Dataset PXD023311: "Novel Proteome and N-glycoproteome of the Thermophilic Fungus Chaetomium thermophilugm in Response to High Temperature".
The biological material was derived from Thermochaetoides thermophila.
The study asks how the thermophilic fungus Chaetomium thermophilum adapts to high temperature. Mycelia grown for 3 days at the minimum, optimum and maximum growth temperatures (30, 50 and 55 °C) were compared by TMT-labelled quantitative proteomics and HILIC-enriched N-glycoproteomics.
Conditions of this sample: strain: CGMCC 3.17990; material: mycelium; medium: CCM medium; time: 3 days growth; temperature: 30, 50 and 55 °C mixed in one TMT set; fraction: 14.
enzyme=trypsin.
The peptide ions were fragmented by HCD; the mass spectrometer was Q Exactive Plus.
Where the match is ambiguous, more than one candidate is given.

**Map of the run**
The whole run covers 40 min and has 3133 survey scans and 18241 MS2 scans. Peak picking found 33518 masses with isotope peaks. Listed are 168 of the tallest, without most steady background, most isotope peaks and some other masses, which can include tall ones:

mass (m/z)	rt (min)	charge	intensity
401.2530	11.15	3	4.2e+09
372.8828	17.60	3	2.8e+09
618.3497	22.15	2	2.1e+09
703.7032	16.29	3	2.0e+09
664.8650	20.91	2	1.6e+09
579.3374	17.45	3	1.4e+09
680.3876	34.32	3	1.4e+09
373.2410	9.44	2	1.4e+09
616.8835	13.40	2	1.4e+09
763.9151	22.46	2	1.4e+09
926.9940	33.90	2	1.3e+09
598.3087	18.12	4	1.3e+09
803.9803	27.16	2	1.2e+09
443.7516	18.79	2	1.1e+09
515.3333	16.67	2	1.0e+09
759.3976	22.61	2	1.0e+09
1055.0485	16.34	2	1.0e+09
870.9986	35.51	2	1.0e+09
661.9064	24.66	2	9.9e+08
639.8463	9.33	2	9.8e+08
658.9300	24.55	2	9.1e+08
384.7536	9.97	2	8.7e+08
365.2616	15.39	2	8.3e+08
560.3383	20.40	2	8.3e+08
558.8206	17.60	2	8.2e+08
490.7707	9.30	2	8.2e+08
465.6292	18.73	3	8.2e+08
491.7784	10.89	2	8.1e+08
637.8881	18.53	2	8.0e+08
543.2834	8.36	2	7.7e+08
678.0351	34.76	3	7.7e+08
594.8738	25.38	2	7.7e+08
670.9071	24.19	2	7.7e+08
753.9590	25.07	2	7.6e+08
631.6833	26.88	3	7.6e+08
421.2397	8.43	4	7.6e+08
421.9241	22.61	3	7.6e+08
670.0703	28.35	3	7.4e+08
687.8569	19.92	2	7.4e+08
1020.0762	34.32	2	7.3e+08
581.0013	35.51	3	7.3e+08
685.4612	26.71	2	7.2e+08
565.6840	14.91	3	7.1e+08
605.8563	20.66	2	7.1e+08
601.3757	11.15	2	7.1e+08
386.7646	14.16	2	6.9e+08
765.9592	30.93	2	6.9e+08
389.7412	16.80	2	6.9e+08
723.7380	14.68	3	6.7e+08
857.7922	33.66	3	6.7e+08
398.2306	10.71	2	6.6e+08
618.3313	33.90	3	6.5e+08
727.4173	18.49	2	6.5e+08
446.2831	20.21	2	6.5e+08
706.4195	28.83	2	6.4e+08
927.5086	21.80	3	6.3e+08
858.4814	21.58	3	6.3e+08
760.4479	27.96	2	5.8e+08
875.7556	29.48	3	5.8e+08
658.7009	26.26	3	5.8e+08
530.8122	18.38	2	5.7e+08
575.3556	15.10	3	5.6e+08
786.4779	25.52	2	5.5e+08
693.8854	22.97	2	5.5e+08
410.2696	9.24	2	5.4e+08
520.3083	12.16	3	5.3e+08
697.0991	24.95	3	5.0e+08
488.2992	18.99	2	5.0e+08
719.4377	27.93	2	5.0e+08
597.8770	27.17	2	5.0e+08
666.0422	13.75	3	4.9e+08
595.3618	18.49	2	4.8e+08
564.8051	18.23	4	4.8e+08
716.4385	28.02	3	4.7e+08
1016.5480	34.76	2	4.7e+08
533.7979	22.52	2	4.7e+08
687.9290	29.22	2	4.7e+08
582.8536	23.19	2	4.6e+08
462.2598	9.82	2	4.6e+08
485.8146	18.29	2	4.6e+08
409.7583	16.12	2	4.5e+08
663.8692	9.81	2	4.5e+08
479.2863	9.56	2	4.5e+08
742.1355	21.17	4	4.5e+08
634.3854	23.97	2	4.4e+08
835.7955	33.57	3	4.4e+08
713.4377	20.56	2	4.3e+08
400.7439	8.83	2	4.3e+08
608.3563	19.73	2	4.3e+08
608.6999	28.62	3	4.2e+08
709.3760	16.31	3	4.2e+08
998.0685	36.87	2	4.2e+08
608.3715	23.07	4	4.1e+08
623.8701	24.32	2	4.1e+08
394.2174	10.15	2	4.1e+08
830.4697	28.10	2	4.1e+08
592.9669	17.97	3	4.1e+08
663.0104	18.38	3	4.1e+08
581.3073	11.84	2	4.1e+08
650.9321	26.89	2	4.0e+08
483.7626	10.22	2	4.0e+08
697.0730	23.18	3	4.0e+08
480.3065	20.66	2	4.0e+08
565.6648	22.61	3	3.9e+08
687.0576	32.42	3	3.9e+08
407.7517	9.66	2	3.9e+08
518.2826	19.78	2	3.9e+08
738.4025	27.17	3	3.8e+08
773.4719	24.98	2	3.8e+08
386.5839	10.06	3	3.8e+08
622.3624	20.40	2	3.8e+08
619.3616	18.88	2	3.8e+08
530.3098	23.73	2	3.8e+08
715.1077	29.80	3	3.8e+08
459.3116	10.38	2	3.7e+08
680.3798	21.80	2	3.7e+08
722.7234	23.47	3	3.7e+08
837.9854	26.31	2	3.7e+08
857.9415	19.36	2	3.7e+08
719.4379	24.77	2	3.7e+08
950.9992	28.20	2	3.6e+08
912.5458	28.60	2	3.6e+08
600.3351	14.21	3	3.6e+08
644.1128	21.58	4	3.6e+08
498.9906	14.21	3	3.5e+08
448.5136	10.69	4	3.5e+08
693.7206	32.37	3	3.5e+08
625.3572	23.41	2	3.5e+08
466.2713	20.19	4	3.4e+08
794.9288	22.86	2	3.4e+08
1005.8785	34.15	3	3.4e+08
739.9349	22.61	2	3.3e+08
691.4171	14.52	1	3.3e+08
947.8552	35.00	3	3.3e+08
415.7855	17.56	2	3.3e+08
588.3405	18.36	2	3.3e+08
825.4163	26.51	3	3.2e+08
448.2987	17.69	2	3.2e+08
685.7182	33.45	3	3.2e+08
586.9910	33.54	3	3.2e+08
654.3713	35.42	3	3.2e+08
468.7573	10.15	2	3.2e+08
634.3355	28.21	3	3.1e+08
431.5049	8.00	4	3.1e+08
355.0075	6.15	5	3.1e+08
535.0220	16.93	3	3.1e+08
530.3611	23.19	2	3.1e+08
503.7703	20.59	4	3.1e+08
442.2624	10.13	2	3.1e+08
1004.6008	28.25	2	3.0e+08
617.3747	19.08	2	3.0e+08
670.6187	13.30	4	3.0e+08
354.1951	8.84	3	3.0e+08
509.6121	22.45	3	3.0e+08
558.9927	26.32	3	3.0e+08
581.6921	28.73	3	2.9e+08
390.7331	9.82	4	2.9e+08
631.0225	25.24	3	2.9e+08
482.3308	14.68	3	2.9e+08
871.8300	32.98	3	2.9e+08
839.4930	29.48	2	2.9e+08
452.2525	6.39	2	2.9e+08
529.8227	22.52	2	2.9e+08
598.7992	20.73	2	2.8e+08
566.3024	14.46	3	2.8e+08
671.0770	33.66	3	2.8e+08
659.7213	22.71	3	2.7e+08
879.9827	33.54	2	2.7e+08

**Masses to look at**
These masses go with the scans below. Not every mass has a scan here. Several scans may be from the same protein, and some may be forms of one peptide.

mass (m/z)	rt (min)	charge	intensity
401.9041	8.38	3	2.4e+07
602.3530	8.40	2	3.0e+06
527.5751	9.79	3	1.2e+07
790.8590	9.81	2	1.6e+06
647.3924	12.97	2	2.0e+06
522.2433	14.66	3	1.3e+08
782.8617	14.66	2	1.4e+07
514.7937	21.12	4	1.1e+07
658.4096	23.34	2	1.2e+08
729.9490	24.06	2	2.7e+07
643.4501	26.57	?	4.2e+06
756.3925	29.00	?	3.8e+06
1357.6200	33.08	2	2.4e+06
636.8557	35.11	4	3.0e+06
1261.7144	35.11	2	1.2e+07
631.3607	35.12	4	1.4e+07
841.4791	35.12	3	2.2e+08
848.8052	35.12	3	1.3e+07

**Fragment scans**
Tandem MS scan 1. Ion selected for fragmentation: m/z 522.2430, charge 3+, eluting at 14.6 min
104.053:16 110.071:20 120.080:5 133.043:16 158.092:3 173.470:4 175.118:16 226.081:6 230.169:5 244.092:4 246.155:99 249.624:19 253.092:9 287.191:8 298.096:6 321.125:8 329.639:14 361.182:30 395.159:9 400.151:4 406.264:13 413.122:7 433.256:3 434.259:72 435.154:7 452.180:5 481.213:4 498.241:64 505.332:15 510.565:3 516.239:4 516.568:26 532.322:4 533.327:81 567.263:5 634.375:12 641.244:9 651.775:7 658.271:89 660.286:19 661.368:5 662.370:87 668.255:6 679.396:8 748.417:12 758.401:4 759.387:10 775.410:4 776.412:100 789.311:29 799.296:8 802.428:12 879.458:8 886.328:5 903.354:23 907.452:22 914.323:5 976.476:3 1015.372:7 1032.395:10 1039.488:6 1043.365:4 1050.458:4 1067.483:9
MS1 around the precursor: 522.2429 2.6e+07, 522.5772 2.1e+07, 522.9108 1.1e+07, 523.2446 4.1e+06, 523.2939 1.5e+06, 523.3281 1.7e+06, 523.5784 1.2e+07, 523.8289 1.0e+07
Annotation:
104.05 → immonium M
110.07 → immonium H
120.08 → immonium F
133.04 → immonium C(cam)
158.09 → y1-NH3
175.12 → y1
226.08 → internal-EN-H2O
230.17 → cleaved tag
244.09 → internal-EN
246.16 → y2
249.62 → y4++
253.09 → internal-HD
287.19 → b1
298.10 → internal-C[Carbamidomethyl]H
321.13 → y5-NH3++
329.64 → y5++
361.18 → y3
395.16 → y6++
406.26 → a2
413.12 → internal-C[Carbamidomethyl]HD
434.26 → b2
452.18 → y7++
481.21 → y4-NH3
498.24 → y4
505.33 → a3
516.24 → p-H2O+++
516.57 → p-NH3+++
533.33 → b3
634.38 → a4
641.24 → y5-NH3
651.78 → b9-NH3++
658.27 → y5
660.29 → b9++
662.37 → b4
748.42 → a5
758.40 → b5-H2O
759.39 → b5-NH3
776.41 → b5
789.31 → y6
879.46 → a6
886.33 → y7-NH3
903.35 → y7
907.45 → b6
1015.37 → y8-NH3
1032.40 → y8
1039.49 → a7
1050.46 → b7-NH3
1067.48 → b7
Candidate sequences:
1. [TMT6plex]-GFVENMC[Carbamidomethyl]HDAR (0.99)
Source protein: NAD-specific glutamate dehydrogenase (CTHT_0027020, G0S6V6, Chaetomium thermophilum)

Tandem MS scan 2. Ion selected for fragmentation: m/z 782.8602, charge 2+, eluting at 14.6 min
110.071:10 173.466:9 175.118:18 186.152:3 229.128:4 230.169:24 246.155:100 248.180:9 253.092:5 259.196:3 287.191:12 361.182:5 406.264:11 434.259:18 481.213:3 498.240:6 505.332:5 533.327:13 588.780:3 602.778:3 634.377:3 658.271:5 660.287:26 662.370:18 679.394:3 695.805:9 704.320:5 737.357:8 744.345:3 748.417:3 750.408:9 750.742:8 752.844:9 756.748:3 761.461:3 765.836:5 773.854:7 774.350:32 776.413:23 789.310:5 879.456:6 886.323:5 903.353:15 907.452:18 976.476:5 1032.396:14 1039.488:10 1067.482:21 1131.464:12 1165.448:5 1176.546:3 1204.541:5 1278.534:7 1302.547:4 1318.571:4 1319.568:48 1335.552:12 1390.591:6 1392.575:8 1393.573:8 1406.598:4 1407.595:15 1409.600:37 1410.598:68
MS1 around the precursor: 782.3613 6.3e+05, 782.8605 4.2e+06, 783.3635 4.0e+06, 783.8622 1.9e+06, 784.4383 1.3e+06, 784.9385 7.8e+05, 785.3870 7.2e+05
The same neutral mass as scan 1, at another charge and at about the same time. The peaks in common include scan 1's y1, y2, y3, y4, y5, y6, y7 and y8.
Annotation:
110.07 → immonium H
175.12 → y1
229.13 → y2-NH3
230.17 → cleaved tag
246.16 → y2
253.09 → internal-HD
259.20 → a1
287.19 → b1
361.18 → y3
406.26 → a2
434.26 → b2
481.21 → y4-NH3
498.24 → y4
505.33 → a3
533.33 → b3
602.78 → b8++
634.38 → a4
658.27 → y5
660.29 → b9++
662.37 → b4
695.81 → b10++
748.42 → a5
773.85 → p-H2O++
774.35 → p-NH3++
776.41 → b5
789.31 → y6
879.46 → a6
886.32 → y7-NH3
903.35 → y7
907.45 → b6
1032.40 → y8
1039.49 → a7
1067.48 → b7
1131.46 → y9
1176.55 → a8
1204.54 → b8
1278.53 → y10
1302.55 → b9-NH3
1319.57 → b9
Candidate sequences:
1. [TMT6plex]-GFVENMC[Carbamidomethyl]HDAR (0.99)
Source protein: NAD-specific glutamate dehydrogenase (CTHT_0027020, G0S6V6, Chaetomium thermophilum)

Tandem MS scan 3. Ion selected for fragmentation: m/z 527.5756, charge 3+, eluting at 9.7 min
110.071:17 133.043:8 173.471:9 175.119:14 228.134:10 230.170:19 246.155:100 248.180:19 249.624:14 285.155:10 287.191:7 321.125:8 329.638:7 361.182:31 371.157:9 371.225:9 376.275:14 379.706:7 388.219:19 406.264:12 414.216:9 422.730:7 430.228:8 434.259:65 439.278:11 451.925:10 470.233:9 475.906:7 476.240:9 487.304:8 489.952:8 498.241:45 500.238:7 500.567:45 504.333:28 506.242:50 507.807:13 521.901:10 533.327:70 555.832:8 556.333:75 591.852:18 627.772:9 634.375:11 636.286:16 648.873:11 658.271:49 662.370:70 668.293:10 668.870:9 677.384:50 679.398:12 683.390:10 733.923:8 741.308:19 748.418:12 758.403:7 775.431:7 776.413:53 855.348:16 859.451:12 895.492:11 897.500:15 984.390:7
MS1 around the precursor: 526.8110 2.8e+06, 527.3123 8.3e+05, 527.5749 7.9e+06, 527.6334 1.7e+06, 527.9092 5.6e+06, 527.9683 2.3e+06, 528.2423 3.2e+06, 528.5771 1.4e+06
Relative to scan 1, this peptide measures about 16.00 Da heavier. The peaks in common include that scan's b5, y1, y2, y3, y4, y4++, y5 and y5++.
Annotation:
110.07 → immonium H
133.04 → immonium C(cam)
175.12 → y1
230.17 → cleaved tag
246.16 → y2
249.62 → y4++
287.19 → b1
321.13 → y5-NH3++
329.64 → y5++
361.18 → y3
406.26 → a2
434.26 → b2
498.24 → y4
506.24 → p-CH4SO+++
521.90 → p-NH3+++
533.33 → b3
634.38 → a4
658.27 → y5
662.37 → b4
741.31 → y6-CH4SO
748.42 → a5
758.40 → b5-H2O
776.41 → b5
855.35 → y7-CH4SO
859.45 → b6-CH4SO
984.39 → y8-CH4SO
Candidate sequences:
1. [TMT6plex]-GFVENM[Oxidation]C[Carbamidomethyl]HDAR (0.99)
Source protein: NAD-specific glutamate dehydrogenase (CTHT_0027020, G0S6V6, Chaetomium thermophilum)

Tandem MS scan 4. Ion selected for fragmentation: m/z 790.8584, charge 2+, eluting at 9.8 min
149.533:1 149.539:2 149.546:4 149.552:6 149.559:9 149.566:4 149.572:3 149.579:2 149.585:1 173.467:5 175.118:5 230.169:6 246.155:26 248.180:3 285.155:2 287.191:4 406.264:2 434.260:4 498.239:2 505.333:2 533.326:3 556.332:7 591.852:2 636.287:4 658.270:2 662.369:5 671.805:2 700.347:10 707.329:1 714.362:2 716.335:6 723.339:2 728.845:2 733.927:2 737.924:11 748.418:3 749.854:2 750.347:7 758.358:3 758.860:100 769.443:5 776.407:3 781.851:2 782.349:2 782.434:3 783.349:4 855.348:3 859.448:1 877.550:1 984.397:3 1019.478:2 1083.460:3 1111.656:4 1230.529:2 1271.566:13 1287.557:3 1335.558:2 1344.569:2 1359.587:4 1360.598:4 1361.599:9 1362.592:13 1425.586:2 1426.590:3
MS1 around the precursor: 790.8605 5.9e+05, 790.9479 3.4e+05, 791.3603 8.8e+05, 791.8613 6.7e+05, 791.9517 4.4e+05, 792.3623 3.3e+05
The same neutral mass as scan 3, at another charge and at about the same time. Shared peaks include that scan's b2, b3, b4, b5, y1, y2, y4 and y5.
Annotation:
175.12 → y1
230.17 → cleaved tag
246.16 → y2
287.19 → b1
406.26 → a2
434.26 → b2
498.24 → y4
505.33 → a3
533.33 → b3
658.27 → y5
662.37 → b4
748.42 → a5
758.86 → p-CH4SO++
776.41 → b5
781.85 → p-H2O++
782.35 → p-NH3++
855.35 → y7-CH4SO
859.45 → b6-CH4SO
984.40 → y8-CH4SO
1019.48 → b7-CH4SO
1083.46 → y9-CH4SO
1230.53 → y10-CH4SO
1271.57 → b9-CH4SO
1335.56 → b9
Candidate sequences:
1. [TMT6plex]-GFVENM[Oxidation]C[Carbamidomethyl]HDAR (0.99)
Source protein: NAD-specific glutamate dehydrogenase (CTHT_0027020, G0S6V6, Chaetomium thermophilum)

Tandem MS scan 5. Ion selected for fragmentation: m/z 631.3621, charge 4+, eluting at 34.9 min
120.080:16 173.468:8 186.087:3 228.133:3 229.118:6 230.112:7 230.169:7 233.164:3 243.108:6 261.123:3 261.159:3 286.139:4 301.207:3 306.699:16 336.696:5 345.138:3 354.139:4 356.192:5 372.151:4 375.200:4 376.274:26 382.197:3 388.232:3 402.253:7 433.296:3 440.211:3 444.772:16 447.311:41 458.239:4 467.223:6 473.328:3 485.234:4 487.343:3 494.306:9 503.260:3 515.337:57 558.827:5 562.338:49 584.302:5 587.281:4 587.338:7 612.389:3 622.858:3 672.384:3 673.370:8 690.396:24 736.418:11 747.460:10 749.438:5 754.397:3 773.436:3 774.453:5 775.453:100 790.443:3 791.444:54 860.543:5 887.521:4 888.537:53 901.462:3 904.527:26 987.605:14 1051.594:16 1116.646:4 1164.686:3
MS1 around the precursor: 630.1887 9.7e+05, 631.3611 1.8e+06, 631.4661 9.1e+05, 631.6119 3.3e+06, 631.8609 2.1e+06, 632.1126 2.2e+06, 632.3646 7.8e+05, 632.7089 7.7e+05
Annotation:
120.08 → immonium F
186.09 → internal-AN
228.13 → internal-NL
229.12 → internal-VE
230.11 → internal-TQ
230.17 → cleaved tag
233.16 → internal-LF-CO
243.11 → internal-GAN
261.12 → internal-PY
261.16 → internal-LF
286.14 → internal-VEG
301.21 → b1
336.70 → y4-H2O++
345.14 → internal-TQD
356.19 → internal-GANL
372.15 → internal-EGAN
375.20 → internal-NLF
376.27 → y1
402.25 → b2
447.31 → y2
487.34 → a3
515.34 → b3
562.34 → y3
612.39 → b4
672.38 → y4-H2O
673.37 → y4-NH3
690.40 → y4
747.46 → a5
773.44 → y5-H2O
775.45 → b5
791.44 → y5
860.54 → a6
888.54 → b6
904.53 → y6
987.61 → b7
1051.59 → y7
1116.65 → b8
1164.69 → y8
Candidate sequences:
1. [TMT6plex]-ATIPYIVEGANLFITQDAK[TMT6plex] (0.99)
Source protein: NAD-specific glutamate dehydrogenase (CTHT_0027020, G0S6V6, Chaetomium thermophilum)

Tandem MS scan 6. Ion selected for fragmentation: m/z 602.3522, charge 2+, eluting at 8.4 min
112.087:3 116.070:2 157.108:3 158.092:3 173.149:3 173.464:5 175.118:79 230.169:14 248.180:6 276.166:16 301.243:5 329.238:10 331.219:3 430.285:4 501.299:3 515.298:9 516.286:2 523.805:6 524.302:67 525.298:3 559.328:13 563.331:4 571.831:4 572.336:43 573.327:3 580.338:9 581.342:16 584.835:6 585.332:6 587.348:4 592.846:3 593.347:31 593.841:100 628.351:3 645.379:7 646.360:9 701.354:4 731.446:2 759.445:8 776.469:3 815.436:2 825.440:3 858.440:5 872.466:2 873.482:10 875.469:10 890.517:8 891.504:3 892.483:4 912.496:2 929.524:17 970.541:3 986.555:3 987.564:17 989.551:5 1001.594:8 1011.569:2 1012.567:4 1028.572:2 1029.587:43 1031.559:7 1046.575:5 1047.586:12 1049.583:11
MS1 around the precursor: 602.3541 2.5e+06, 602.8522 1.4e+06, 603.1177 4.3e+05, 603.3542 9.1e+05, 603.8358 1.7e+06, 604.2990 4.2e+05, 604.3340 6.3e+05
Annotation:
112.09 → immonium R-NH3
157.11 → y1-H2O
158.09 → y1-NH3
175.12 → y1
230.17 → cleaved tag
301.24 → a1
329.24 → b1
331.22 → y2
430.29 → b2
515.30 → b7++
559.33 → b3
593.35 → p-H2O++
593.84 → p-NH3++
628.35 → b4-H2O
645.38 → y5
646.36 → b4
731.45 → a5
759.45 → b5
858.44 → y7-NH3
873.48 → b6
875.47 → y7
1001.59 → a7
1011.57 → b7-H2O
1012.57 → b7-NH3
1029.59 → b7
Candidate sequences:
1. [TMT6plex]-VTESINRR (0.99)
Source protein: Probable endonuclease LCL3 (CTHT_0013430, G0S1F7, Chaetomium thermophilum)

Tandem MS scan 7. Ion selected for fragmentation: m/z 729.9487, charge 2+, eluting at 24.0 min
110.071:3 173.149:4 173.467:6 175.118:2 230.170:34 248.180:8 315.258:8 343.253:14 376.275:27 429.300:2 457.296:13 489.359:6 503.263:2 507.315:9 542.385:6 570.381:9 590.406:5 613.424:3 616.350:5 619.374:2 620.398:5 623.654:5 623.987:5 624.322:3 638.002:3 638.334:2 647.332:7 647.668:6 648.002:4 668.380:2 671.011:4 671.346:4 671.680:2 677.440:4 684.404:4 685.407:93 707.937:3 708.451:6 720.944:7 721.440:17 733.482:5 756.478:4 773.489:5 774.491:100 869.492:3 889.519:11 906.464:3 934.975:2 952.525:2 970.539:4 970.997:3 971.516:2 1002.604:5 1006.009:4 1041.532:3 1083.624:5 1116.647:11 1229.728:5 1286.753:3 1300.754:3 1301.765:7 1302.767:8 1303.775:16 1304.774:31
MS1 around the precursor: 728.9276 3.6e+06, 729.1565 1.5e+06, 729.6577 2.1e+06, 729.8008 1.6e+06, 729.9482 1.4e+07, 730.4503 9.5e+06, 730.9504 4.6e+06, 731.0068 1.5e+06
Annotation:
230.17 → cleaved tag
315.26 → a1
343.25 → b1
376.28 → y1
429.30 → a2
457.30 → b2
489.36 → y2
542.39 → a3
570.38 → b3
590.41 → y3
668.38 → b4-NH3
677.44 → y4
685.41 → b4
720.94 → p-H2O++
721.44 → p-NH3++
756.48 → y5-H2O
774.49 → y5
869.49 → b6
889.52 → y6
952.53 → b7-H2O
970.54 → b7
1002.60 → y7
1083.62 → b8
1116.65 → y8
Candidate sequences:
1. [TMT6plex]-LNLDPSTIK[TMT6plex] (0.99)
Source protein: NAD-specific glutamate dehydrogenase (CTHT_0027020, G0S6V6, Chaetomium thermophilum)

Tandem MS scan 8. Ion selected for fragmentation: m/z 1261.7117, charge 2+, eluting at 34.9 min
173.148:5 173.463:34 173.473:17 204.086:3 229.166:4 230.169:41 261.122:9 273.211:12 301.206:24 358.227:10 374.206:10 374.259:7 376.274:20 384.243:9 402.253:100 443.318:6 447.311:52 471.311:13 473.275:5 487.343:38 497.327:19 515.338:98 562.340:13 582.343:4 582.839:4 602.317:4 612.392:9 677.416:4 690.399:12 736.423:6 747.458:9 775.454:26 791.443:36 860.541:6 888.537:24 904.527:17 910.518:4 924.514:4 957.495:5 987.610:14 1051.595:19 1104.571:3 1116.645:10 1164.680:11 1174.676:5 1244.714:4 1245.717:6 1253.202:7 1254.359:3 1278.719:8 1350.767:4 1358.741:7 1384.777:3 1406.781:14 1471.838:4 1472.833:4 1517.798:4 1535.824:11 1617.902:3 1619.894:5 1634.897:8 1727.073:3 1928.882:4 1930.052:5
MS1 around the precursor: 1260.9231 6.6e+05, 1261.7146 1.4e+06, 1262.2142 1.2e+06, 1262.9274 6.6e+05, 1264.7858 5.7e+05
The same neutral mass as scan 5, at another charge and at about the same time. Shared peaks include scan 5's y1, y2, y3, y4, y5, y6, y7 and y8.
Annotation:
230.17 → cleaved tag
261.12 → internal-PY
273.21 → a1
301.21 → b1
374.21 → internal-IPY
374.26 → a2
376.27 → y1
384.24 → b2-H2O
402.25 → b2
447.31 → y2
473.28 → internal-PYIV
487.34 → a3
497.33 → b3-H2O
515.34 → b3
562.34 → y3
602.32 → internal-PYIVE
612.39 → b4
690.40 → y4
747.46 → a5
775.45 → b5
791.44 → y5
860.54 → a6
888.54 → b6
904.53 → y6
987.61 → b7
1051.60 → y7
1116.65 → b8
1164.68 → y8
1244.71 → b10
1245.72 → b10 iso1
1253.20 → p-NH3++
1278.72 → y9
1358.74 → b11
1406.78 → y11
1471.84 → b12
1472.83 → b12 iso1
1517.80 → y12-H2O
1535.82 → y12
1634.90 → y13
Candidate sequences:
1. [TMT6plex]-ATIPYIVEGANLFITQDAK[TMT6plex] (0.99)
Source protein: NAD-specific glutamate dehydrogenase (CTHT_0027020, G0S6V6, Chaetomium thermophilum)

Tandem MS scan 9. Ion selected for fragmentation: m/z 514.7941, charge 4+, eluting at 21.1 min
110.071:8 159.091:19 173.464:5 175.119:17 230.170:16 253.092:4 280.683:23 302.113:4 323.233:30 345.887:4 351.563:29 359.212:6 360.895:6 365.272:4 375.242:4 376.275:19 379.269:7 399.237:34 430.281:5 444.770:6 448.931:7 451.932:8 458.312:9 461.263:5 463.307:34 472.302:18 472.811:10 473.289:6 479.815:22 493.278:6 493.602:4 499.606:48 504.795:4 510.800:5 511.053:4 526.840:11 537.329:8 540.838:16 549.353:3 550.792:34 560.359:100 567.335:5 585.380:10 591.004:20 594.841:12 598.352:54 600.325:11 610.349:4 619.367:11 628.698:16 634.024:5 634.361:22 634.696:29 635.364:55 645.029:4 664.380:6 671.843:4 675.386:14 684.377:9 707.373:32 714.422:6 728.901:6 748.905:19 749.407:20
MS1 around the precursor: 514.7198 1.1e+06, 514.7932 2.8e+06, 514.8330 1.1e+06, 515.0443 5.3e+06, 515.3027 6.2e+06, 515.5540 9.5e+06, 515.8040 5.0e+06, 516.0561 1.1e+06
Annotation:
110.07 → immonium H
159.09 → immonium W
230.17 → cleaved tag
253.09 → internal-HD
280.68 → y3++
302.11 → internal-DW
360.90 → b5+++
376.28 → y1
379.27 → b3++
399.24 → b6+++
461.26 → b7+++
463.31 → y2
499.61 → b8+++
540.84 → b5++
560.36 → y3
598.35 → b6++
675.39 → y4
748.91 → b8++
749.41 → b8++ iso1
Candidate sequences:
1. [TMT6plex]-K[TMT6plex]GLWHDWDPSK[TMT6plex] (0.99)
Source protein: Probable endonuclease LCL3 (CTHT_0013430, G0S1F7, Chaetomium thermophilum)

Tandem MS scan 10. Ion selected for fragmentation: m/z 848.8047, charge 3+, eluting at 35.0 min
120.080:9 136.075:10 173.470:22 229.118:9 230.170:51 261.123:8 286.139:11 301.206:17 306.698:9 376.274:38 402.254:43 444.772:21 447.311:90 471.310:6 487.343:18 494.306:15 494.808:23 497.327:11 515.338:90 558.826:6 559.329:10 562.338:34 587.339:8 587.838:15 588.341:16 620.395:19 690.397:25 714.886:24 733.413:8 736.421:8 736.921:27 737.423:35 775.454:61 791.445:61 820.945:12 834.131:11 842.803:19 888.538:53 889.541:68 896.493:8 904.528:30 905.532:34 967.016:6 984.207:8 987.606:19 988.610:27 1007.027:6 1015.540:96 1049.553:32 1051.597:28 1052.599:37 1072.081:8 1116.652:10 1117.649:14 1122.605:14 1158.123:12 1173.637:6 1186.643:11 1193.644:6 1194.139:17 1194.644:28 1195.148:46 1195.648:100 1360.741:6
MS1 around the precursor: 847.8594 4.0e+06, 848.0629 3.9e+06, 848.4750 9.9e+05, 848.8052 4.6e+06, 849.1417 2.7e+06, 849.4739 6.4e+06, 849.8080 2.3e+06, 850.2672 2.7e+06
Annotation: nothing assigned
Candidate sequences: not identified

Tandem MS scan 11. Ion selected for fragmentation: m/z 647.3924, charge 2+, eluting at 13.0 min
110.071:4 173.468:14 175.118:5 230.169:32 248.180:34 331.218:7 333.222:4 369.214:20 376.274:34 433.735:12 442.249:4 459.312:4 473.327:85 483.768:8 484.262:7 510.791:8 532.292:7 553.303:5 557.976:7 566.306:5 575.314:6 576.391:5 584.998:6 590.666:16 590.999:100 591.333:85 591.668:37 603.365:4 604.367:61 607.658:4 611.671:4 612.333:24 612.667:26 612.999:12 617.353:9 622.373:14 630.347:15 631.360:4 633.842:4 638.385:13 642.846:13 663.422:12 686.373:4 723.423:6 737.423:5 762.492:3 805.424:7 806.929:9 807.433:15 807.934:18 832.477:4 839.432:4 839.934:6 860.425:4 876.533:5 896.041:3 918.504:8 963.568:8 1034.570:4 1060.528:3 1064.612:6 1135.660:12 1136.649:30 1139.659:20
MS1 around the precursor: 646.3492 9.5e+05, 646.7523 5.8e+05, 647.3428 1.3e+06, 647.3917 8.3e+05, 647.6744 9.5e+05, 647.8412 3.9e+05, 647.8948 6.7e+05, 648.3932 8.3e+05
Annotation:
230.17 → cleaved tag
331.22 → b1
376.27 → y1
532.29 → b3
576.39 → y3
603.37 → a4
631.36 → b4
638.39 → p-H2O++
663.42 → y4
762.49 → y5
805.42 → b6
876.53 → y6
918.50 → b7
963.57 → y7
Candidate sequences:
1. [TMT6plex]-TSNVSSIK[TMT6plex] (0.90)
Source protein: Uncharacterized protein (CTHT_0011510, G0S0W8, Chaetomium thermophilum)

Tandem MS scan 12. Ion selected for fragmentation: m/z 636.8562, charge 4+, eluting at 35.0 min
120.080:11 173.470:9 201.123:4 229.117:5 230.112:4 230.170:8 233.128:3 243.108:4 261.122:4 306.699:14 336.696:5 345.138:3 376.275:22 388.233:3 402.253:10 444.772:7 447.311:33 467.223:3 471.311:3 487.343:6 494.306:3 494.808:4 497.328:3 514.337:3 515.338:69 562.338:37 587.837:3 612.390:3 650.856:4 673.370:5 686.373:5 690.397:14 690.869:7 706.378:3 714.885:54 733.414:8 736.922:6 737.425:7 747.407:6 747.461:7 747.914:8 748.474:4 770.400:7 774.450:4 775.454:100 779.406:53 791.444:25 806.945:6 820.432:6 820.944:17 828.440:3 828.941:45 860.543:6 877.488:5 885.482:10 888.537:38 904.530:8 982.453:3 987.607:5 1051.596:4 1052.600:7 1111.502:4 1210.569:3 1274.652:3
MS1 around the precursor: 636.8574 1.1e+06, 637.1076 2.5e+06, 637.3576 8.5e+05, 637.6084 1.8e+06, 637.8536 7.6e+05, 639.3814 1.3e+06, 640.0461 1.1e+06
Annotation: nothing assigned
Candidate sequences: not identified

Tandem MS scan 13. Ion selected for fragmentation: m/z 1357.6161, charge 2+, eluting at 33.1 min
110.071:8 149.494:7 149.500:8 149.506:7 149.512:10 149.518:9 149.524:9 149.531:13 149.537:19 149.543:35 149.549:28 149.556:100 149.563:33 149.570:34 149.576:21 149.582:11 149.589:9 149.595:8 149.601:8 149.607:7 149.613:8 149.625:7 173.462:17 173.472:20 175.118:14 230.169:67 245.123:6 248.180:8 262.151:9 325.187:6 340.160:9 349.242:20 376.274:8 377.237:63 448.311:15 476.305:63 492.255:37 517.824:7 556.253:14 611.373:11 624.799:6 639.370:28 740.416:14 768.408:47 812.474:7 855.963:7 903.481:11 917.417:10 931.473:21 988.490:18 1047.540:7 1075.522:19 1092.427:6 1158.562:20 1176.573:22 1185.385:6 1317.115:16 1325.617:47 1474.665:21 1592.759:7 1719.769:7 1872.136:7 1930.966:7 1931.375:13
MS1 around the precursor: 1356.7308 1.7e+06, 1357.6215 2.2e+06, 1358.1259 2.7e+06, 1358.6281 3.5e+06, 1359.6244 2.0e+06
Annotation:
175.12 → y1
230.17 → cleaved tag
245.12 → y2-NH3
262.15 → y2
340.16 → internal-PNQ
349.24 → a1
377.24 → b1
448.31 → a2
476.31 → b2
492.26 → y4-CH4SO
556.25 → y4
611.37 → a3
639.37 → b3
740.42 → a4
768.41 → b4
903.48 → a5
917.42 → y7-CH4SO
931.47 → b5
988.49 → b6
1075.52 → b7
1158.56 → b8-H2O
1176.57 → b8
1325.62 → p-CH4SO++
1474.67 → y12-CH4SO
1719.77 → y15-CH4SO
Candidate sequences:
1. [TMT6plex]-FVYEYGSTPNQFAFYDFM[Oxidation]SR (0.99)
Source protein: NAD-specific glutamate dehydrogenase (CTHT_0027020, G0S6V6, Chaetomium thermophilum)

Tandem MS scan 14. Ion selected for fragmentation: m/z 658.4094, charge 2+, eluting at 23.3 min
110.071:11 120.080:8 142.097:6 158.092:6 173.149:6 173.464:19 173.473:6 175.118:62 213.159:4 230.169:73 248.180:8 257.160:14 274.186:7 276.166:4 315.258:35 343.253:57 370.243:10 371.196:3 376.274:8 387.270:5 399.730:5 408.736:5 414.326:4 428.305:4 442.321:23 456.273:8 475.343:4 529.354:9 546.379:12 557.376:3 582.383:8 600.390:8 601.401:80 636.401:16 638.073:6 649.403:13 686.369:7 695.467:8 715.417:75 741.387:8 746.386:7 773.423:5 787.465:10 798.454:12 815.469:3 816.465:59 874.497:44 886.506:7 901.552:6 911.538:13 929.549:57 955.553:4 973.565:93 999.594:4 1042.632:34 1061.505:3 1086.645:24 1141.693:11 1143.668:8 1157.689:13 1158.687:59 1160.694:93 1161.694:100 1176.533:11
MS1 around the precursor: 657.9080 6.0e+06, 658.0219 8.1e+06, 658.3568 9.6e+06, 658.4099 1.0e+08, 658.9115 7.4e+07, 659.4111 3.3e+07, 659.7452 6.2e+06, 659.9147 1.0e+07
Annotation:
158.09 → y1-NH3
175.12 → y1
213.16 → internal-IV
230.17 → cleaved tag
257.16 → y2-NH3
274.19 → y2
315.26 → a1
343.25 → b1
370.24 → y3-NH3
387.27 → y3
414.33 → a2
442.32 → b2
529.35 → b3
582.38 → b4-H2O
600.39 → b4
601.40 → y5
649.40 → p-H2O++
715.42 → b5
787.47 → y7
798.45 → b6-H2O
816.47 → b6
874.50 → y8
901.55 → a7
911.54 → b7-H2O
929.55 → b7
955.55 → y9-H2O
973.57 → y9
1042.63 → b8
1141.69 → b9
Candidate sequences:
1. [TMT6plex]-IVSADTIIVR (0.99)
Source protein: Probable endonuclease LCL3 (CTHT_0013430, G0S1F7, Chaetomium thermophilum)
Likely also present: [TMT6plex]-SLSNDWEDHLAVK[TMT6plex] [z=3] - y1 376.27, y2 475.34, y3 546.38, b5 746.39, b7 1061.51, b8 1176.53

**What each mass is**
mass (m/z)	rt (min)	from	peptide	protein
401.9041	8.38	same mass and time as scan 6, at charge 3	[TMT6plex]-VTESINRR	Probable endonuclease LCL3 (G0S1F7)
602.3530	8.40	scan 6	[TMT6plex]-VTESINRR	Probable endonuclease LCL3 (G0S1F7)
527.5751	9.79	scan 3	[TMT6plex]-GFVENM[Oxidation]C[Carbamidomethyl]HDAR	NAD-specific glutamate dehydrogenase (G0S6V6)
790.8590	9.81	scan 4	[TMT6plex]-GFVENM[Oxidation]C[Carbamidomethyl]HDAR	NAD-specific glutamate dehydrogenase (G0S6V6)
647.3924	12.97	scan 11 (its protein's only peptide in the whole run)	[TMT6plex]-TSNVSSIK[TMT6plex]	Uncharacterized protein (G0S0W8) (rests on one peptide)
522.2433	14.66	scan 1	[TMT6plex]-GFVENMC[Carbamidomethyl]HDAR	NAD-specific glutamate dehydrogenase (G0S6V6)
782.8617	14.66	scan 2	[TMT6plex]-GFVENMC[Carbamidomethyl]HDAR	NAD-specific glutamate dehydrogenase (G0S6V6)
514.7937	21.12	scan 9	[TMT6plex]-K[TMT6plex]GLWHDWDPSK[TMT6plex]	Probable endonuclease LCL3 (G0S1F7)
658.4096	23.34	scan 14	[TMT6plex]-IVSADTIIVR	Probable endonuclease LCL3 (G0S1F7)
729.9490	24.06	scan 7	[TMT6plex]-LNLDPSTIK[TMT6plex]	NAD-specific glutamate dehydrogenase (G0S6V6)
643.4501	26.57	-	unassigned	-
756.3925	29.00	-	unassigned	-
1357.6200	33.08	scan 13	[TMT6plex]-FVYEYGSTPNQFAFYDFM[Oxidation]SR	NAD-specific glutamate dehydrogenase (G0S6V6)
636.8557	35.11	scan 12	unassigned	-
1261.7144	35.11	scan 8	[TMT6plex]-ATIPYIVEGANLFITQDAK[TMT6plex]	NAD-specific glutamate dehydrogenase (G0S6V6)
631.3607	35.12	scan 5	[TMT6plex]-ATIPYIVEGANLFITQDAK[TMT6plex]	NAD-specific glutamate dehydrogenase (G0S6V6)
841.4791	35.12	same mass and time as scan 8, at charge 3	[TMT6plex]-ATIPYIVEGANLFITQDAK[TMT6plex]	NAD-specific glutamate dehydrogenase (G0S6V6)
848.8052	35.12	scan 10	unassigned	-

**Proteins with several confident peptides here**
- Scans 1, 2, 3, 4, 5, 7, 8 and 13: 4 peptides of NAD-specific glutamate dehydrogenase (CTHT_0027020, G0S6V6, Chaetomium thermophilum). These scans cover residues 760-768, 897-915, 953-963 and 1075-1094 of its 1103 residues.
- Scans 6, 9 and 14: 3 peptides of Probable endonuclease LCL3 (CTHT_0013430, G0S1F7, Chaetomium thermophilum). These scans cover residues 325-334, 610-620 and 826-833 of its 885 residues.